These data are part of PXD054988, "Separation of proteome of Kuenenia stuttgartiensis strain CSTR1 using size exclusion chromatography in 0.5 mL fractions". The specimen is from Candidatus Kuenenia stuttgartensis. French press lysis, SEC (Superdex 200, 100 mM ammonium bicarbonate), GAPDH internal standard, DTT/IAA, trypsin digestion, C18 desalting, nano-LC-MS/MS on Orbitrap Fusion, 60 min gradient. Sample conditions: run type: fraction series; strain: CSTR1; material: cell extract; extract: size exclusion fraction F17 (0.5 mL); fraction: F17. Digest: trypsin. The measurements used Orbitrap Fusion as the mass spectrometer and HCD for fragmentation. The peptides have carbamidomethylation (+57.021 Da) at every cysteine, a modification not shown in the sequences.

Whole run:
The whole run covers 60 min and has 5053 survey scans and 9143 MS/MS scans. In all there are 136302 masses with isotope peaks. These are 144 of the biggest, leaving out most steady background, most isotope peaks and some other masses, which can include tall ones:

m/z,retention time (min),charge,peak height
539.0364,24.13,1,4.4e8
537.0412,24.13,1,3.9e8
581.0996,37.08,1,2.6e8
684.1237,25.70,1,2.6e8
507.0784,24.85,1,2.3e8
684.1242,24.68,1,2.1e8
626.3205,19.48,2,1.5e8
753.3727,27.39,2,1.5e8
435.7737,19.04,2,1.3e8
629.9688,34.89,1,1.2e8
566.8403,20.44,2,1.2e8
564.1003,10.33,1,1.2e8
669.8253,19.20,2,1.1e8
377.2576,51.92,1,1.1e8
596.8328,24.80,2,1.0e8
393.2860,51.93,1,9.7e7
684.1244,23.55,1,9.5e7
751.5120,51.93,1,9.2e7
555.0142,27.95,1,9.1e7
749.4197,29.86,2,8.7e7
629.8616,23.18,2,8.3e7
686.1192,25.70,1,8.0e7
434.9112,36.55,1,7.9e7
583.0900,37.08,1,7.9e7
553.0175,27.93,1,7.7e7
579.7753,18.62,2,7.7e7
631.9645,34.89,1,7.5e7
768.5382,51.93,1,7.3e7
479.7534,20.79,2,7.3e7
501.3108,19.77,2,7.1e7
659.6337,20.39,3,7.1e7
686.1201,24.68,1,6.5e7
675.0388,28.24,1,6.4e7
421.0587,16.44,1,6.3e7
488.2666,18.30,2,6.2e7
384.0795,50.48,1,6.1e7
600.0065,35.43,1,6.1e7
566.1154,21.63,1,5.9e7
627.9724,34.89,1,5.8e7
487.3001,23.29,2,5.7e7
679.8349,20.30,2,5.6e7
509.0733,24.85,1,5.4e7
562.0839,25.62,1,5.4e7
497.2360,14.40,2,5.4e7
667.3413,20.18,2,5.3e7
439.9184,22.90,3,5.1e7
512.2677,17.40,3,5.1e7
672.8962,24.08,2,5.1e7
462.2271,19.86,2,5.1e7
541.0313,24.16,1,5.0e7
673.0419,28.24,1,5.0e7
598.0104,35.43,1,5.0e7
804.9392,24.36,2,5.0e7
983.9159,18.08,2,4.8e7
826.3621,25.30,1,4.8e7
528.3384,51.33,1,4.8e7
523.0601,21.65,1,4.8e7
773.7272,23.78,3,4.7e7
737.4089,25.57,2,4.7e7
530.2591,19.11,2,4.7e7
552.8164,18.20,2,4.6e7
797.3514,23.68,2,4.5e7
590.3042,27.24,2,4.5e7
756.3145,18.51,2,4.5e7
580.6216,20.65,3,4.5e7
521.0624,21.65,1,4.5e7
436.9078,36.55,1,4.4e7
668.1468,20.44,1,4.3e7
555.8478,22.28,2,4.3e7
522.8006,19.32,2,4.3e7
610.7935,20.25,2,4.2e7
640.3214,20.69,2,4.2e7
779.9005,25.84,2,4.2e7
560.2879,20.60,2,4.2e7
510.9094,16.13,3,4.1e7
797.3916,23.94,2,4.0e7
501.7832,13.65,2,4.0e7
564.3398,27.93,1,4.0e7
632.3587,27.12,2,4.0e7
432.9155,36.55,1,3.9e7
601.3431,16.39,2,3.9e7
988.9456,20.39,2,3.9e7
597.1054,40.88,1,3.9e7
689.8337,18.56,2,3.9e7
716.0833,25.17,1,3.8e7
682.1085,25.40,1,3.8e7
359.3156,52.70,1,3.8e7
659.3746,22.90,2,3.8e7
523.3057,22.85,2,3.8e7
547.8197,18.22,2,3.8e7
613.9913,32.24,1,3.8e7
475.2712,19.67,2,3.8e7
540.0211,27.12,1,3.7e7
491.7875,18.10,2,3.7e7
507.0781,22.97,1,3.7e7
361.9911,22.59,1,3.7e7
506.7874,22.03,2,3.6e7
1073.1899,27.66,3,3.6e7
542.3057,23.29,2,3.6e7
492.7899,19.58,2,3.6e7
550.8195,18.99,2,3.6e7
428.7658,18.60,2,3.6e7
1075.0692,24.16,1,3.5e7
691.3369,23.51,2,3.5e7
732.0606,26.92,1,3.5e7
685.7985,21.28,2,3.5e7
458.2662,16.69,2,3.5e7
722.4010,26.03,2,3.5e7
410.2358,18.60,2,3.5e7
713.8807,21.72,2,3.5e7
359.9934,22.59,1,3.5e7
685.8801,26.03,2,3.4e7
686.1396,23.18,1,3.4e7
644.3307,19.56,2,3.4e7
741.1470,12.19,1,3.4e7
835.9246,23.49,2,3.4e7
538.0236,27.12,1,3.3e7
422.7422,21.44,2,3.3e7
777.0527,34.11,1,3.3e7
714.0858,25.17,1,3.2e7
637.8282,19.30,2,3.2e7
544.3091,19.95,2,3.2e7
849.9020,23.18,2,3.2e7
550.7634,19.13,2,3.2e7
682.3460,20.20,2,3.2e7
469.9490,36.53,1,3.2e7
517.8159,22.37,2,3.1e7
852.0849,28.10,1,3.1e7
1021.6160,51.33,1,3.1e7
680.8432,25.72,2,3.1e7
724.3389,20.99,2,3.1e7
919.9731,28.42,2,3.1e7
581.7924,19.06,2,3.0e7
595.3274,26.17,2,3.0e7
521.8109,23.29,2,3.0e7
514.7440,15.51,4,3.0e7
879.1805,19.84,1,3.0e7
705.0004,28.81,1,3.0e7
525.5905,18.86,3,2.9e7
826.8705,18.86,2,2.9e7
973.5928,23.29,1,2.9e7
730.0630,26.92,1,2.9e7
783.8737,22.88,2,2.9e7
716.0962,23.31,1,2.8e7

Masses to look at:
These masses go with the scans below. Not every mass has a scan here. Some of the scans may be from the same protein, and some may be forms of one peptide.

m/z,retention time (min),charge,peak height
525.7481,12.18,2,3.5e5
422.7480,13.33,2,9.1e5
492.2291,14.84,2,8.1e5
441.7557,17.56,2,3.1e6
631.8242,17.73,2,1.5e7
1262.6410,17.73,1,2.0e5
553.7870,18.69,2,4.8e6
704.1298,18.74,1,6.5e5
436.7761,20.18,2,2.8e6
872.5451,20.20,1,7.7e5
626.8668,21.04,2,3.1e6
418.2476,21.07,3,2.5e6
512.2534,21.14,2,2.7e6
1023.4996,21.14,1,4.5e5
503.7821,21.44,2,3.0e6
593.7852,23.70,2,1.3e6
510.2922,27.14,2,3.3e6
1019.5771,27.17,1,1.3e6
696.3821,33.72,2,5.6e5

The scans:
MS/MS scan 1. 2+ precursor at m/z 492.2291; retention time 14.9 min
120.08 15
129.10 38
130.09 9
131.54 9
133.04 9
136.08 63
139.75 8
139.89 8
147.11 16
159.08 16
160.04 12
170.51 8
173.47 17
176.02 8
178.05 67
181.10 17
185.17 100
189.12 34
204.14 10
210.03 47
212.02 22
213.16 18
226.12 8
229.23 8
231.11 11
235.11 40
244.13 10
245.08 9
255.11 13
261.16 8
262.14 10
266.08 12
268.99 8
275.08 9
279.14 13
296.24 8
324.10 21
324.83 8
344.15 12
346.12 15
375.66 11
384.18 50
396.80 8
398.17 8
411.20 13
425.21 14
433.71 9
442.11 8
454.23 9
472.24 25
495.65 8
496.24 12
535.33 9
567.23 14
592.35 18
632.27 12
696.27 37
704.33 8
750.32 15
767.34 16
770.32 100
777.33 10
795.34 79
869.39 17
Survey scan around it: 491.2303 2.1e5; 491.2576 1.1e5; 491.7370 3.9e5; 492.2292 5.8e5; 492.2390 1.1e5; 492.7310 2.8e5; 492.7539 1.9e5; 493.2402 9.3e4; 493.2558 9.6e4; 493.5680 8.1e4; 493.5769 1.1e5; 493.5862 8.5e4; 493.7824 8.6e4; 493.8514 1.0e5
Peptide call: YCKDEVVA
Est. probability: 90%
Explained peaks: {"133.04": "imm C(cam)", "136.08": "imm Y", "189.12": "y2", "324.10": "b2", "344.15": "internal DEV", "398.17": "b6++", "472.24": "internal KDEV", "567.23": "b4", "696.27": "b5", "767.34": "a6", "777.33": "b6-H2O", "795.34": "b6"}

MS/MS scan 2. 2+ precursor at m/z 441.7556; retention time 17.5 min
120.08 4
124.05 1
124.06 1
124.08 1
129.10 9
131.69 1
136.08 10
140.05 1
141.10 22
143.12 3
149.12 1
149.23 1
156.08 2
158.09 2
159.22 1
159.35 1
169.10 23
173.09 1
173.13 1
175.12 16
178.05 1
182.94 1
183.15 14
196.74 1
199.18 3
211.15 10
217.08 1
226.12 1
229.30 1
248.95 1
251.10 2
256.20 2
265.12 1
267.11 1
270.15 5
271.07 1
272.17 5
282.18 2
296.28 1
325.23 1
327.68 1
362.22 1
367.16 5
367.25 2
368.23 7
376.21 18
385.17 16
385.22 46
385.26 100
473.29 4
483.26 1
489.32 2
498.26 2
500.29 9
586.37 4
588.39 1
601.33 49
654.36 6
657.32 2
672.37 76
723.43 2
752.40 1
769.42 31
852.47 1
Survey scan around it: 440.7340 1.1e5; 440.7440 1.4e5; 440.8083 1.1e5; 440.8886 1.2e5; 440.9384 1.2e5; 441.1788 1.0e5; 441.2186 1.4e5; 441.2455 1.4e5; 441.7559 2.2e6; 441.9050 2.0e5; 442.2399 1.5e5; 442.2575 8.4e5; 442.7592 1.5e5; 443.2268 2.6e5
Peptide call: LPATDPIR
Est. probability: 99%
Explained peaks: {"141.10": "internal PA-CO", "158.09": "y1-NH3", "169.10": "internal PA", "173.09": "internal AT", "175.12": "y1", "183.15": "a2", "211.15": "b2", "217.08": "internal TD", "270.15": "internal PAT", "282.18": "b3", "327.68": "y6-H2O++", "367.25": "y3-H2O", "368.23": "y3-NH3", "376.21": "y7-H2O++", "385.17": "internal PATD", "385.22": "y7++", "385.26": "y3", "483.26": "y4-NH3", "498.26": "b5", "500.29": "y4", "601.33": "y5", "654.36": "y6-H2O", "672.37": "y6", "752.40": "y7-NH3", "769.42": "y7"}

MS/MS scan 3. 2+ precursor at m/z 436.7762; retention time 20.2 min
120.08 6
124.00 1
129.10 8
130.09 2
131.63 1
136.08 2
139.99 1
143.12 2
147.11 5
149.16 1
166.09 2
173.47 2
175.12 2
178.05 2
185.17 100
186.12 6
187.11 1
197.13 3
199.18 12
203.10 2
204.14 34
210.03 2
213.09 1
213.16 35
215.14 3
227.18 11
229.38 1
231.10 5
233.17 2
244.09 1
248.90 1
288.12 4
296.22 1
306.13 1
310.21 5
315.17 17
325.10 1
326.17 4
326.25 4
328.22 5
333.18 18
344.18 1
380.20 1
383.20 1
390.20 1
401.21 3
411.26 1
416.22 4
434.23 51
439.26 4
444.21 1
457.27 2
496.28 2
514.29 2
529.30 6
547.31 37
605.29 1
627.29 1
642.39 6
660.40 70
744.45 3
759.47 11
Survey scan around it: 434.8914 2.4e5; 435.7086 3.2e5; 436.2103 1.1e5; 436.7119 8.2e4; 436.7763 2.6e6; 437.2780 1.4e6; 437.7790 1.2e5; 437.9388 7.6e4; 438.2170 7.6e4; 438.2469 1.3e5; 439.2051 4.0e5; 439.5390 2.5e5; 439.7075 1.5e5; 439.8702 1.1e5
Peptide call: LVILTEGK
Est. probability: 99%
Explained peaks: {"129.10": "y1-H2O", "130.09": "y1-NH3", "147.11": "y1", "185.17": "a2", "186.12": "y2-H2O", "187.11": "y2-NH3", "197.13": "internal LT-H2O", "199.18": "internal IL-CO", "203.10": "internal TE-CO", "204.14": "y2", "213.09": "internal TE-H2O", "213.16": "b2", "215.14": "internal LT", "227.18": "internal IL", "231.10": "internal TE", "288.12": "internal TEG", "310.21": "internal ILT-H2O", "315.17": "y3-H2O", "326.17": "internal LTE-H2O", "326.25": "b3", "328.22": "internal ILT", "333.18": "y3", "344.18": "internal LTE", "401.21": "internal LTEG", "416.22": "y4-H2O", "434.23": "y4", "457.27": "internal ILTE", "529.30": "y5-H2O", "547.31": "y5", "642.39": "y6-H2O", "660.40": "y6", "759.47": "y7"}

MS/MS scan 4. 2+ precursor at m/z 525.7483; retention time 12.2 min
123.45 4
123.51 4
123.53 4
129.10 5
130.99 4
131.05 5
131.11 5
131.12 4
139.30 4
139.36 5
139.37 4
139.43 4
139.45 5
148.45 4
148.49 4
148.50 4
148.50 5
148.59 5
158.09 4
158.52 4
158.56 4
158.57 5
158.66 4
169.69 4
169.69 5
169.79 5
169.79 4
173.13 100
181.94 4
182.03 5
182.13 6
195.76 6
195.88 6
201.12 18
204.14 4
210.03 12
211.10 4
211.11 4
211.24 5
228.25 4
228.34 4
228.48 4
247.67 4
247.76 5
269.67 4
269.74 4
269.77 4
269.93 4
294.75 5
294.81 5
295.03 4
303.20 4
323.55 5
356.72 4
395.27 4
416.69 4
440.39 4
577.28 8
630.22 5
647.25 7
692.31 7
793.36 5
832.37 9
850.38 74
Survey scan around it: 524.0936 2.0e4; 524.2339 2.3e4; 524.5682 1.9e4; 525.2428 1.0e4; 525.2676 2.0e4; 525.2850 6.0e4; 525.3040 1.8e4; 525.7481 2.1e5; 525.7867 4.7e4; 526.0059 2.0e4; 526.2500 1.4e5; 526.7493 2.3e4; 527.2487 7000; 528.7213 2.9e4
Peptide call: TVGTDCNVGK
Est. probability: 99%
Explained peaks: {"129.10": "y1-H2O", "173.13": "a2", "201.12": "b2", "204.14": "y2", "303.20": "y3", "416.69": "y8-H2O++", "577.28": "y5", "692.31": "y6", "793.36": "y7", "832.37": "y8-H2O", "850.38": "y8"}

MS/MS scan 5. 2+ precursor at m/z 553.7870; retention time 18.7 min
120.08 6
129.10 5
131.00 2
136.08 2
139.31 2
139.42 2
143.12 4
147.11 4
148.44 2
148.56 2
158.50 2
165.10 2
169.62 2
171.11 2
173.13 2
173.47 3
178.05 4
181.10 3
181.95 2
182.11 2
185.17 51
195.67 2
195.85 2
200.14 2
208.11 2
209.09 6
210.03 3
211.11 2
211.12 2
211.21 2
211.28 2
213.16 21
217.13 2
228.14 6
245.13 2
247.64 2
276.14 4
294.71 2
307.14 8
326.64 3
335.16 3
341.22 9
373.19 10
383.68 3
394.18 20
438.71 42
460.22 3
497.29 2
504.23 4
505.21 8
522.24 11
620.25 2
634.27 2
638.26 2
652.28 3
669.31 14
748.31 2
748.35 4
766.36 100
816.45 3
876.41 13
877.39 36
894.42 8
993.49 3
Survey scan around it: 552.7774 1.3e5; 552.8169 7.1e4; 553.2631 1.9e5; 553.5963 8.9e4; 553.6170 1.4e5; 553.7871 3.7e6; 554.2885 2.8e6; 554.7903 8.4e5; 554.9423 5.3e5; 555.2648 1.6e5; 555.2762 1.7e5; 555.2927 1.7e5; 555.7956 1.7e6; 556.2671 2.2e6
Peptide call: LVQPFQSCK
Est. probability: 99%
Explained peaks: {"120.08": "imm F", "129.10": "y1-H2O", "147.11": "y1", "185.17": "a2", "200.14": "internal VQ-CO", "213.16": "b2", "217.13": "internal PF-CO", "228.14": "internal VQ", "245.13": "internal PF", "276.14": "internal FQ", "307.14": "y2", "326.64": "y5-NH3++", "335.16": "y5++", "341.22": "b3", "373.19": "internal QPF", "383.68": "y6++", "394.18": "y3", "438.71": "y7-H2O++", "460.22": "internal PFQS", "504.23": "y4-H2O", "505.21": "y4-NH3", "522.24": "y4", "620.25": "internal PFQSC", "652.28": "y5-NH3", "669.31": "y5", "748.35": "y6-H2O", "766.36": "y6", "876.41": "y7-H2O", "877.39": "y7-NH3", "894.42": "y7", "993.49": "y8"}

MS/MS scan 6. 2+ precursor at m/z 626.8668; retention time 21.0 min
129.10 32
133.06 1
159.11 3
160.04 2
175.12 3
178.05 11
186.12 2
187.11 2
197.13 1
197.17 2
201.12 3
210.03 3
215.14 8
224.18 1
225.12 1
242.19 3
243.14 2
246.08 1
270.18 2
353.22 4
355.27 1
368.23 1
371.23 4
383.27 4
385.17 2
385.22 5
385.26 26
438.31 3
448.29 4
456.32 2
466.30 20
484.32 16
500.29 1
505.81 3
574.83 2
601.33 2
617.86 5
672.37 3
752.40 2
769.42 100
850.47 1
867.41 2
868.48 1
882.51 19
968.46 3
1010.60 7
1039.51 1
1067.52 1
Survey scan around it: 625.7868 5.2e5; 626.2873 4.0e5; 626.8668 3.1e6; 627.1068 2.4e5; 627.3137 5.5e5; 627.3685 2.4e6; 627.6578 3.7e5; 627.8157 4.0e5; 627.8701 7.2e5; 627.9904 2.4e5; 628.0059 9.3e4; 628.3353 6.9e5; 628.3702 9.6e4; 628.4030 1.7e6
Relative to scan 2, the neutral mass is about 370.22 Da heavier. The peaks in common include that scan's y1, y3, y4, y5, y6, y7 and y7++. Moved by the same mass: that scan's b5 to 868.48 (b8 here).
Peptide call: EIKLPATDPIR
Est. probability: 99%
Explained peaks: {"175.12": "y1", "215.14": "a2", "225.12": "b2-H2O", "242.19": "internal IK", "243.14": "b2", "353.22": "b3-H2O", "355.27": "internal IKL", "368.23": "y3-NH3", "371.23": "b3", "385.17": "internal PATD", "385.22": "y7++", "385.26": "y3", "456.32": "a4", "466.30": "b4-H2O", "484.32": "b4", "500.29": "y4", "505.81": "y9++", "601.33": "y5", "617.86": "precursor-H2O++", "672.37": "y6", "752.40": "y7-NH3", "769.42": "y7", "850.47": "b8-H2O", "868.48": "b8", "882.51": "y8", "1010.60": "y9"}

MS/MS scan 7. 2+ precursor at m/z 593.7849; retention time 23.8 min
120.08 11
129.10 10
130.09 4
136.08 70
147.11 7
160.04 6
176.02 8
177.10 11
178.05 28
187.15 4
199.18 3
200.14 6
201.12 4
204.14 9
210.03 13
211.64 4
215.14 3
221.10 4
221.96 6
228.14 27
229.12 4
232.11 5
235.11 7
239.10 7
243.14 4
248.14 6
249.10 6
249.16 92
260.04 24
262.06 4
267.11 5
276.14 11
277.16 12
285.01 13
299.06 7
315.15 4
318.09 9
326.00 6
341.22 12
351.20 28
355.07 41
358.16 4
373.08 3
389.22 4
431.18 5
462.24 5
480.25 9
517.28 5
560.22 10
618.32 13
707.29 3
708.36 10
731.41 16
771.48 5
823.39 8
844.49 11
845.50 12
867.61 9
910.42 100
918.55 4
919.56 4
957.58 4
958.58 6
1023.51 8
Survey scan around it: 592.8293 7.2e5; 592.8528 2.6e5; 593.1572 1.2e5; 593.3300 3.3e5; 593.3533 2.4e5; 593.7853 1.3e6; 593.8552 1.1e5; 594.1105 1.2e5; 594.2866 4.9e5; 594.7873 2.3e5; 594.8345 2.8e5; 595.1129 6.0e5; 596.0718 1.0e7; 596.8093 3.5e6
Peptide call: YISDDLEFGK
Est. probability: 99%
Explained peaks: {"120.08": "imm F", "129.10": "y1-H2O", "130.09": "y1-NH3", "136.08": "imm Y", "147.11": "y1", "201.12": "internal IS", "204.14": "y2", "215.14": "internal LE-CO", "229.12": "internal DL", "243.14": "internal LE", "249.16": "a2", "277.16": "b2", "318.09": "internal SDD", "351.20": "y3", "358.16": "internal DLE", "431.18": "internal ISDD", "462.24": "y4-H2O", "480.25": "y4", "708.36": "y6", "823.39": "y7", "910.42": "y8", "1023.51": "y9"}

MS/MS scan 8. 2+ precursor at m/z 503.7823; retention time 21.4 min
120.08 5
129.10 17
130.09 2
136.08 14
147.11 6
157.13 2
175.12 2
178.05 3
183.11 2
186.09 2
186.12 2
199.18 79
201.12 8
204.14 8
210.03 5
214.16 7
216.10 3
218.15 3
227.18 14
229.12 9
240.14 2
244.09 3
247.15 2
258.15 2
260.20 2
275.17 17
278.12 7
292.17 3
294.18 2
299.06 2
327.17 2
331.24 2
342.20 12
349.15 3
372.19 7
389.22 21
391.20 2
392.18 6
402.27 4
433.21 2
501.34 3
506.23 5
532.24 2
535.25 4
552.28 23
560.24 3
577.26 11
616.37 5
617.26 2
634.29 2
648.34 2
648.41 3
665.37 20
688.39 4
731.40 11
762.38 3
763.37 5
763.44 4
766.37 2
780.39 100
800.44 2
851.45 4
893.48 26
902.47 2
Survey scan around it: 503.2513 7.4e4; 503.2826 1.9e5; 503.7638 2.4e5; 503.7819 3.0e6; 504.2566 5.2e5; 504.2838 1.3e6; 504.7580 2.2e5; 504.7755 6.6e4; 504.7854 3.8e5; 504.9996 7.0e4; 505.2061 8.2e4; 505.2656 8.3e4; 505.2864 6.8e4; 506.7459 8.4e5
Peptide call: IIDLYNAGK
Est. probability: 99%
Explained peaks: {"129.10": "y1-H2O", "130.09": "y1-NH3", "136.08": "imm Y", "147.11": "y1", "186.09": "internal NA", "186.12": "y2-H2O", "199.18": "a2", "201.12": "internal ID-CO", "204.14": "y2", "227.18": "b2", "229.12": "internal ID", "258.15": "y3-NH3", "275.17": "y3", "278.12": "internal YN", "342.20": "b3", "349.15": "internal YNA", "372.19": "y4-NH3", "389.22": "y4", "391.20": "internal LYN", "392.18": "internal DLY", "506.23": "internal DLYN", "535.25": "y5-NH3", "552.28": "y5", "648.34": "y6-NH3", "665.37": "y6", "762.38": "y7-H2O", "763.37": "y7-NH3", "780.39": "y7", "893.48": "y8"}

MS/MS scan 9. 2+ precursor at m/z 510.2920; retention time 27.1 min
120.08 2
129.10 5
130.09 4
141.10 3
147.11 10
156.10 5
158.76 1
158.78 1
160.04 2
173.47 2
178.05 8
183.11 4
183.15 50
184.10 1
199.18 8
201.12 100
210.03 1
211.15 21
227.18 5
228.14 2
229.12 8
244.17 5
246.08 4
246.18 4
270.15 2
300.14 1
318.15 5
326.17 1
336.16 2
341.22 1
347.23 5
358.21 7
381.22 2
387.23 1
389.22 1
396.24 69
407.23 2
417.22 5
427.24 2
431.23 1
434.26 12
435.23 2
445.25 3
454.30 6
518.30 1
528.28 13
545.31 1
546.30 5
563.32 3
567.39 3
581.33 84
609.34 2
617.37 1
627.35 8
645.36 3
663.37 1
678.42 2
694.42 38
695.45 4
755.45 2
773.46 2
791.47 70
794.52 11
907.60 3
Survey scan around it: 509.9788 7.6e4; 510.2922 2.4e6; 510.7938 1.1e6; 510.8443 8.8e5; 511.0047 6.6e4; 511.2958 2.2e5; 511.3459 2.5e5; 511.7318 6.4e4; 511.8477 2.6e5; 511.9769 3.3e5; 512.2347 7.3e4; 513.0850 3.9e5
Peptide call: DIPIFSTVK
Est. probability: 99%
Explained peaks: {"120.08": "imm F", "129.10": "y1-H2O", "130.09": "y1-NH3", "147.11": "y1", "183.15": "internal IP-CO", "201.12": "a2", "211.15": "internal IP", "229.12": "b2", "246.18": "y2", "318.15": "internal FST-H2O", "326.17": "b3", "336.16": "internal FST", "347.23": "y3", "358.21": "internal PIF", "387.23": "y7-H2O++", "396.24": "y7++", "434.26": "y4", "435.23": "internal FSTV", "445.25": "internal PIFS", "546.30": "internal PIFST", "563.32": "y5-H2O", "581.33": "y5", "645.36": "internal PIFSTV", "694.42": "y6", "773.46": "y7-H2O", "791.47": "y7"}

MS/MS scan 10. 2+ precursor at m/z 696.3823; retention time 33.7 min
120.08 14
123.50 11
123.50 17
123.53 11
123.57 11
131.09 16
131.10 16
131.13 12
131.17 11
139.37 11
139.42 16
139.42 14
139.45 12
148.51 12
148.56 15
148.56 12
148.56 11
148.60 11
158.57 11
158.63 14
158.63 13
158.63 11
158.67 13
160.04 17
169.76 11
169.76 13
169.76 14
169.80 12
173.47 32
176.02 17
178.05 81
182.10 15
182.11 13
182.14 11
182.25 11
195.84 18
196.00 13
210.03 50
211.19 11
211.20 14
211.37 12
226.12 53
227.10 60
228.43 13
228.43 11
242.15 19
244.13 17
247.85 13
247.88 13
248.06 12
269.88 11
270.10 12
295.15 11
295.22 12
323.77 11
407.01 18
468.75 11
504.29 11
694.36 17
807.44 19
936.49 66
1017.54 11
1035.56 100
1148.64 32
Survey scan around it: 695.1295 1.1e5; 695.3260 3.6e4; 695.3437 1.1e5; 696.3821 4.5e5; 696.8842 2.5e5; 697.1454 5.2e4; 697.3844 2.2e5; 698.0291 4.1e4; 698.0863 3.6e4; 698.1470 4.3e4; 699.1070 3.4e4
Peptide call: FGVDKFLEVIQP
Est. probability: 85%
Explained peaks: {"120.08": "imm F", "226.12": "y2-H2O", "227.10": "y2-NH3", "244.13": "y2", "468.75": "b8++", "504.29": "internal DKFL", "694.36": "b6", "807.44": "b7", "936.49": "b8", "1017.54": "b9-H2O", "1035.56": "b9", "1148.64": "b10"}

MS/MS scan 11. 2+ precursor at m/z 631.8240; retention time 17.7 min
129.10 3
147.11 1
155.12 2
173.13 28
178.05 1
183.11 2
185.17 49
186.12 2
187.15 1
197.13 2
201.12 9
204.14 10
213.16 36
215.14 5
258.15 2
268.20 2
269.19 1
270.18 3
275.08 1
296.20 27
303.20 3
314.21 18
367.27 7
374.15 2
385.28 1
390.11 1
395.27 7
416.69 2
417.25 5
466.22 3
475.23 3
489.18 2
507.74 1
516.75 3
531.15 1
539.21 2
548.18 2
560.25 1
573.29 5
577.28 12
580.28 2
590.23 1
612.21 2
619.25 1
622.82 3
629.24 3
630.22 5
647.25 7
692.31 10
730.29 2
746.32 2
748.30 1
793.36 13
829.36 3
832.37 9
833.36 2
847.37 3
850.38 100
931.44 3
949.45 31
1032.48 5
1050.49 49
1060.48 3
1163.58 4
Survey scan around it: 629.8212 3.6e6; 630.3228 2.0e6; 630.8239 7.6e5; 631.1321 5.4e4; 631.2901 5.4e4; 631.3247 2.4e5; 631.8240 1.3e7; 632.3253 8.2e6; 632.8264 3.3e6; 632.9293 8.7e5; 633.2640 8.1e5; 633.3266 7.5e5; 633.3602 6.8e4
Against scan 4, this peptide measures about 212.15 Da heavier. The peaks in common include scan 4's y2, y3, y5, y6, y7 and y8.
Peptide call: VLTVGTDCNVGK
Est. probability: 99%
Explained peaks: {"129.10": "y1-H2O", "147.11": "y1", "173.13": "internal TV-CO", "183.11": "internal TV-H2O", "185.17": "a2", "186.12": "y2-H2O", "187.15": "internal LT-CO", "197.13": "internal LT-H2O", "201.12": "internal TV", "204.14": "y2", "213.16": "b2", "215.14": "internal LT", "258.15": "internal TVG", "275.08": "internal CN", "296.20": "b3-H2O", "303.20": "y3", "314.21": "b3", "374.15": "internal CNV", "390.11": "internal DCN", "395.27": "b4-H2O", "416.69": "y8-H2O++", "417.25": "y4", "466.22": "y9-H2O++", "475.23": "y9++", "489.18": "internal DCNV", "516.75": "y10-H2O++", "560.25": "y5-NH3", "573.29": "y11-H2O++", "577.28": "y5", "622.82": "precursor-H2O++", "692.31": "y6", "793.36": "y7", "832.37": "y8-H2O", "833.36": "y8-NH3", "850.38": "y8", "931.44": "y9-H2O", "949.45": "y9", "1032.48": "y10-H2O", "1050.49": "y10", "1163.58": "y11"}

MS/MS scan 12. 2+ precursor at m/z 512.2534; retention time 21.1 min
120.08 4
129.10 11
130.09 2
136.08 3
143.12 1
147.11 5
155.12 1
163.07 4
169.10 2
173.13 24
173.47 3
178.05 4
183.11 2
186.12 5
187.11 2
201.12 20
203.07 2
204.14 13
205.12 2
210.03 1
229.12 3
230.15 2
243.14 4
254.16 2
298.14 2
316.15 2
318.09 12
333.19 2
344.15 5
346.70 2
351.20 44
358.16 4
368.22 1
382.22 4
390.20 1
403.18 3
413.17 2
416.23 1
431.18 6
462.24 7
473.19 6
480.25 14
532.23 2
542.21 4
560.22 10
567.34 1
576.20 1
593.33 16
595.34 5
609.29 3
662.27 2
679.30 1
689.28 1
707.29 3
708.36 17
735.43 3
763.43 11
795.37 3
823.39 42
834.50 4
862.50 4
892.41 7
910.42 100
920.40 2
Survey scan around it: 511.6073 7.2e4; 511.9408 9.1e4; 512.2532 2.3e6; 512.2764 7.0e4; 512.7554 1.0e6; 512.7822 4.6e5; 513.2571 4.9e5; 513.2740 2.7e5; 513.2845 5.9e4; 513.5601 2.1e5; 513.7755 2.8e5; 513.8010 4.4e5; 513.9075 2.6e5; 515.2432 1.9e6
Against scan 7, this peptide measures about 163.06 Da lighter. Recurring here: that scan's y1, y2, y3, y4, y6, y7 and y8.
Peptide call: ISDDLEFGK
Est. probability: 99%
Explained peaks: {"120.08": "imm F", "129.10": "y1-H2O", "130.09": "y1-NH3", "147.11": "y1", "173.13": "a2", "183.11": "b2-H2O", "186.12": "y2-H2O", "187.11": "y2-NH3", "201.12": "b2", "203.07": "internal SD", "204.14": "y2", "229.12": "internal DL", "243.14": "internal LE", "298.14": "b3-H2O", "316.15": "b3", "318.09": "internal SDD", "333.19": "y3-H2O", "344.15": "internal DDL", "351.20": "y3", "358.16": "internal DLE", "390.20": "internal LEF", "403.18": "a4", "413.17": "b4-H2O", "431.18": "b4", "462.24": "y4-H2O", "473.19": "internal DDLE", "480.25": "y4", "593.33": "y5", "708.36": "y6", "823.39": "y7", "892.41": "y8-H2O", "910.42": "y8"}

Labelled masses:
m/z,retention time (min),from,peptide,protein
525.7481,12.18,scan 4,TVGTDCNVGK,DUF1611 domain-containing protein (Q1Q7G7)
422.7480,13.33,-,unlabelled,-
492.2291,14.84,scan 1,YCKDEVVA,DUF1611 domain-containing protein (Q1Q7G7)
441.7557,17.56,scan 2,LPATDPIR,DUF1611 domain-containing protein (Q1Q7G7)
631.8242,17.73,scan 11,VLTVGTDCNVGK,DUF1611 domain-containing protein (Q1Q7G7)
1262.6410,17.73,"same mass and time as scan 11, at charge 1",VLTVGTDCNVGK,DUF1611 domain-containing protein (Q1Q7G7)
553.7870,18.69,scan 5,LVQPFQSCK,DUF1611 domain-containing protein (Q1Q7G7)
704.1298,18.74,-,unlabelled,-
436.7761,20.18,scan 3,LVILTEGK,DUF1611 domain-containing protein (Q1Q7G7)
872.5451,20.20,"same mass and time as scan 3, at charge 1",LVILTEGK,DUF1611 domain-containing protein (Q1Q7G7)
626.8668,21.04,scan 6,EIKLPATDPIR,DUF1611 domain-containing protein (Q1Q7G7)
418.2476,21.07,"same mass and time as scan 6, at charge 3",EIKLPATDPIR,DUF1611 domain-containing protein (Q1Q7G7)
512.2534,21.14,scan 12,ISDDLEFGK,DUF1611 domain-containing protein (Q1Q7G7)
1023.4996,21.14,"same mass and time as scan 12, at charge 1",ISDDLEFGK,DUF1611 domain-containing protein (Q1Q7G7)
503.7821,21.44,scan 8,IIDLYNAGK,DUF1611 domain-containing protein (Q1Q7G7)
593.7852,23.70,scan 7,YISDDLEFGK,DUF1611 domain-containing protein (Q1Q7G7)
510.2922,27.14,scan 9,DIPIFSTVK,DUF1611 domain-containing protein (Q1Q7G7)
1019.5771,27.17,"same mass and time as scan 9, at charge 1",DIPIFSTVK,DUF1611 domain-containing protein (Q1Q7G7)
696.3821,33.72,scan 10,FGVDKFLEVIQP,DUF1611 domain-containing protein (Q1Q7G7)

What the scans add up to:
- Scans 1, 2, 3, 4, 5, 6, 7, 8, 9, 10, 11 and 12: 12 peptides of DUF1611 domain-containing protein (KsCSTR_41130, Q1Q7G7, Kuenenia stuttgartiensis). These scans cover residues 9-16, 31-47, 58-66, 112-121, 155-166, 289-297 and 323-345 of its 348 residues.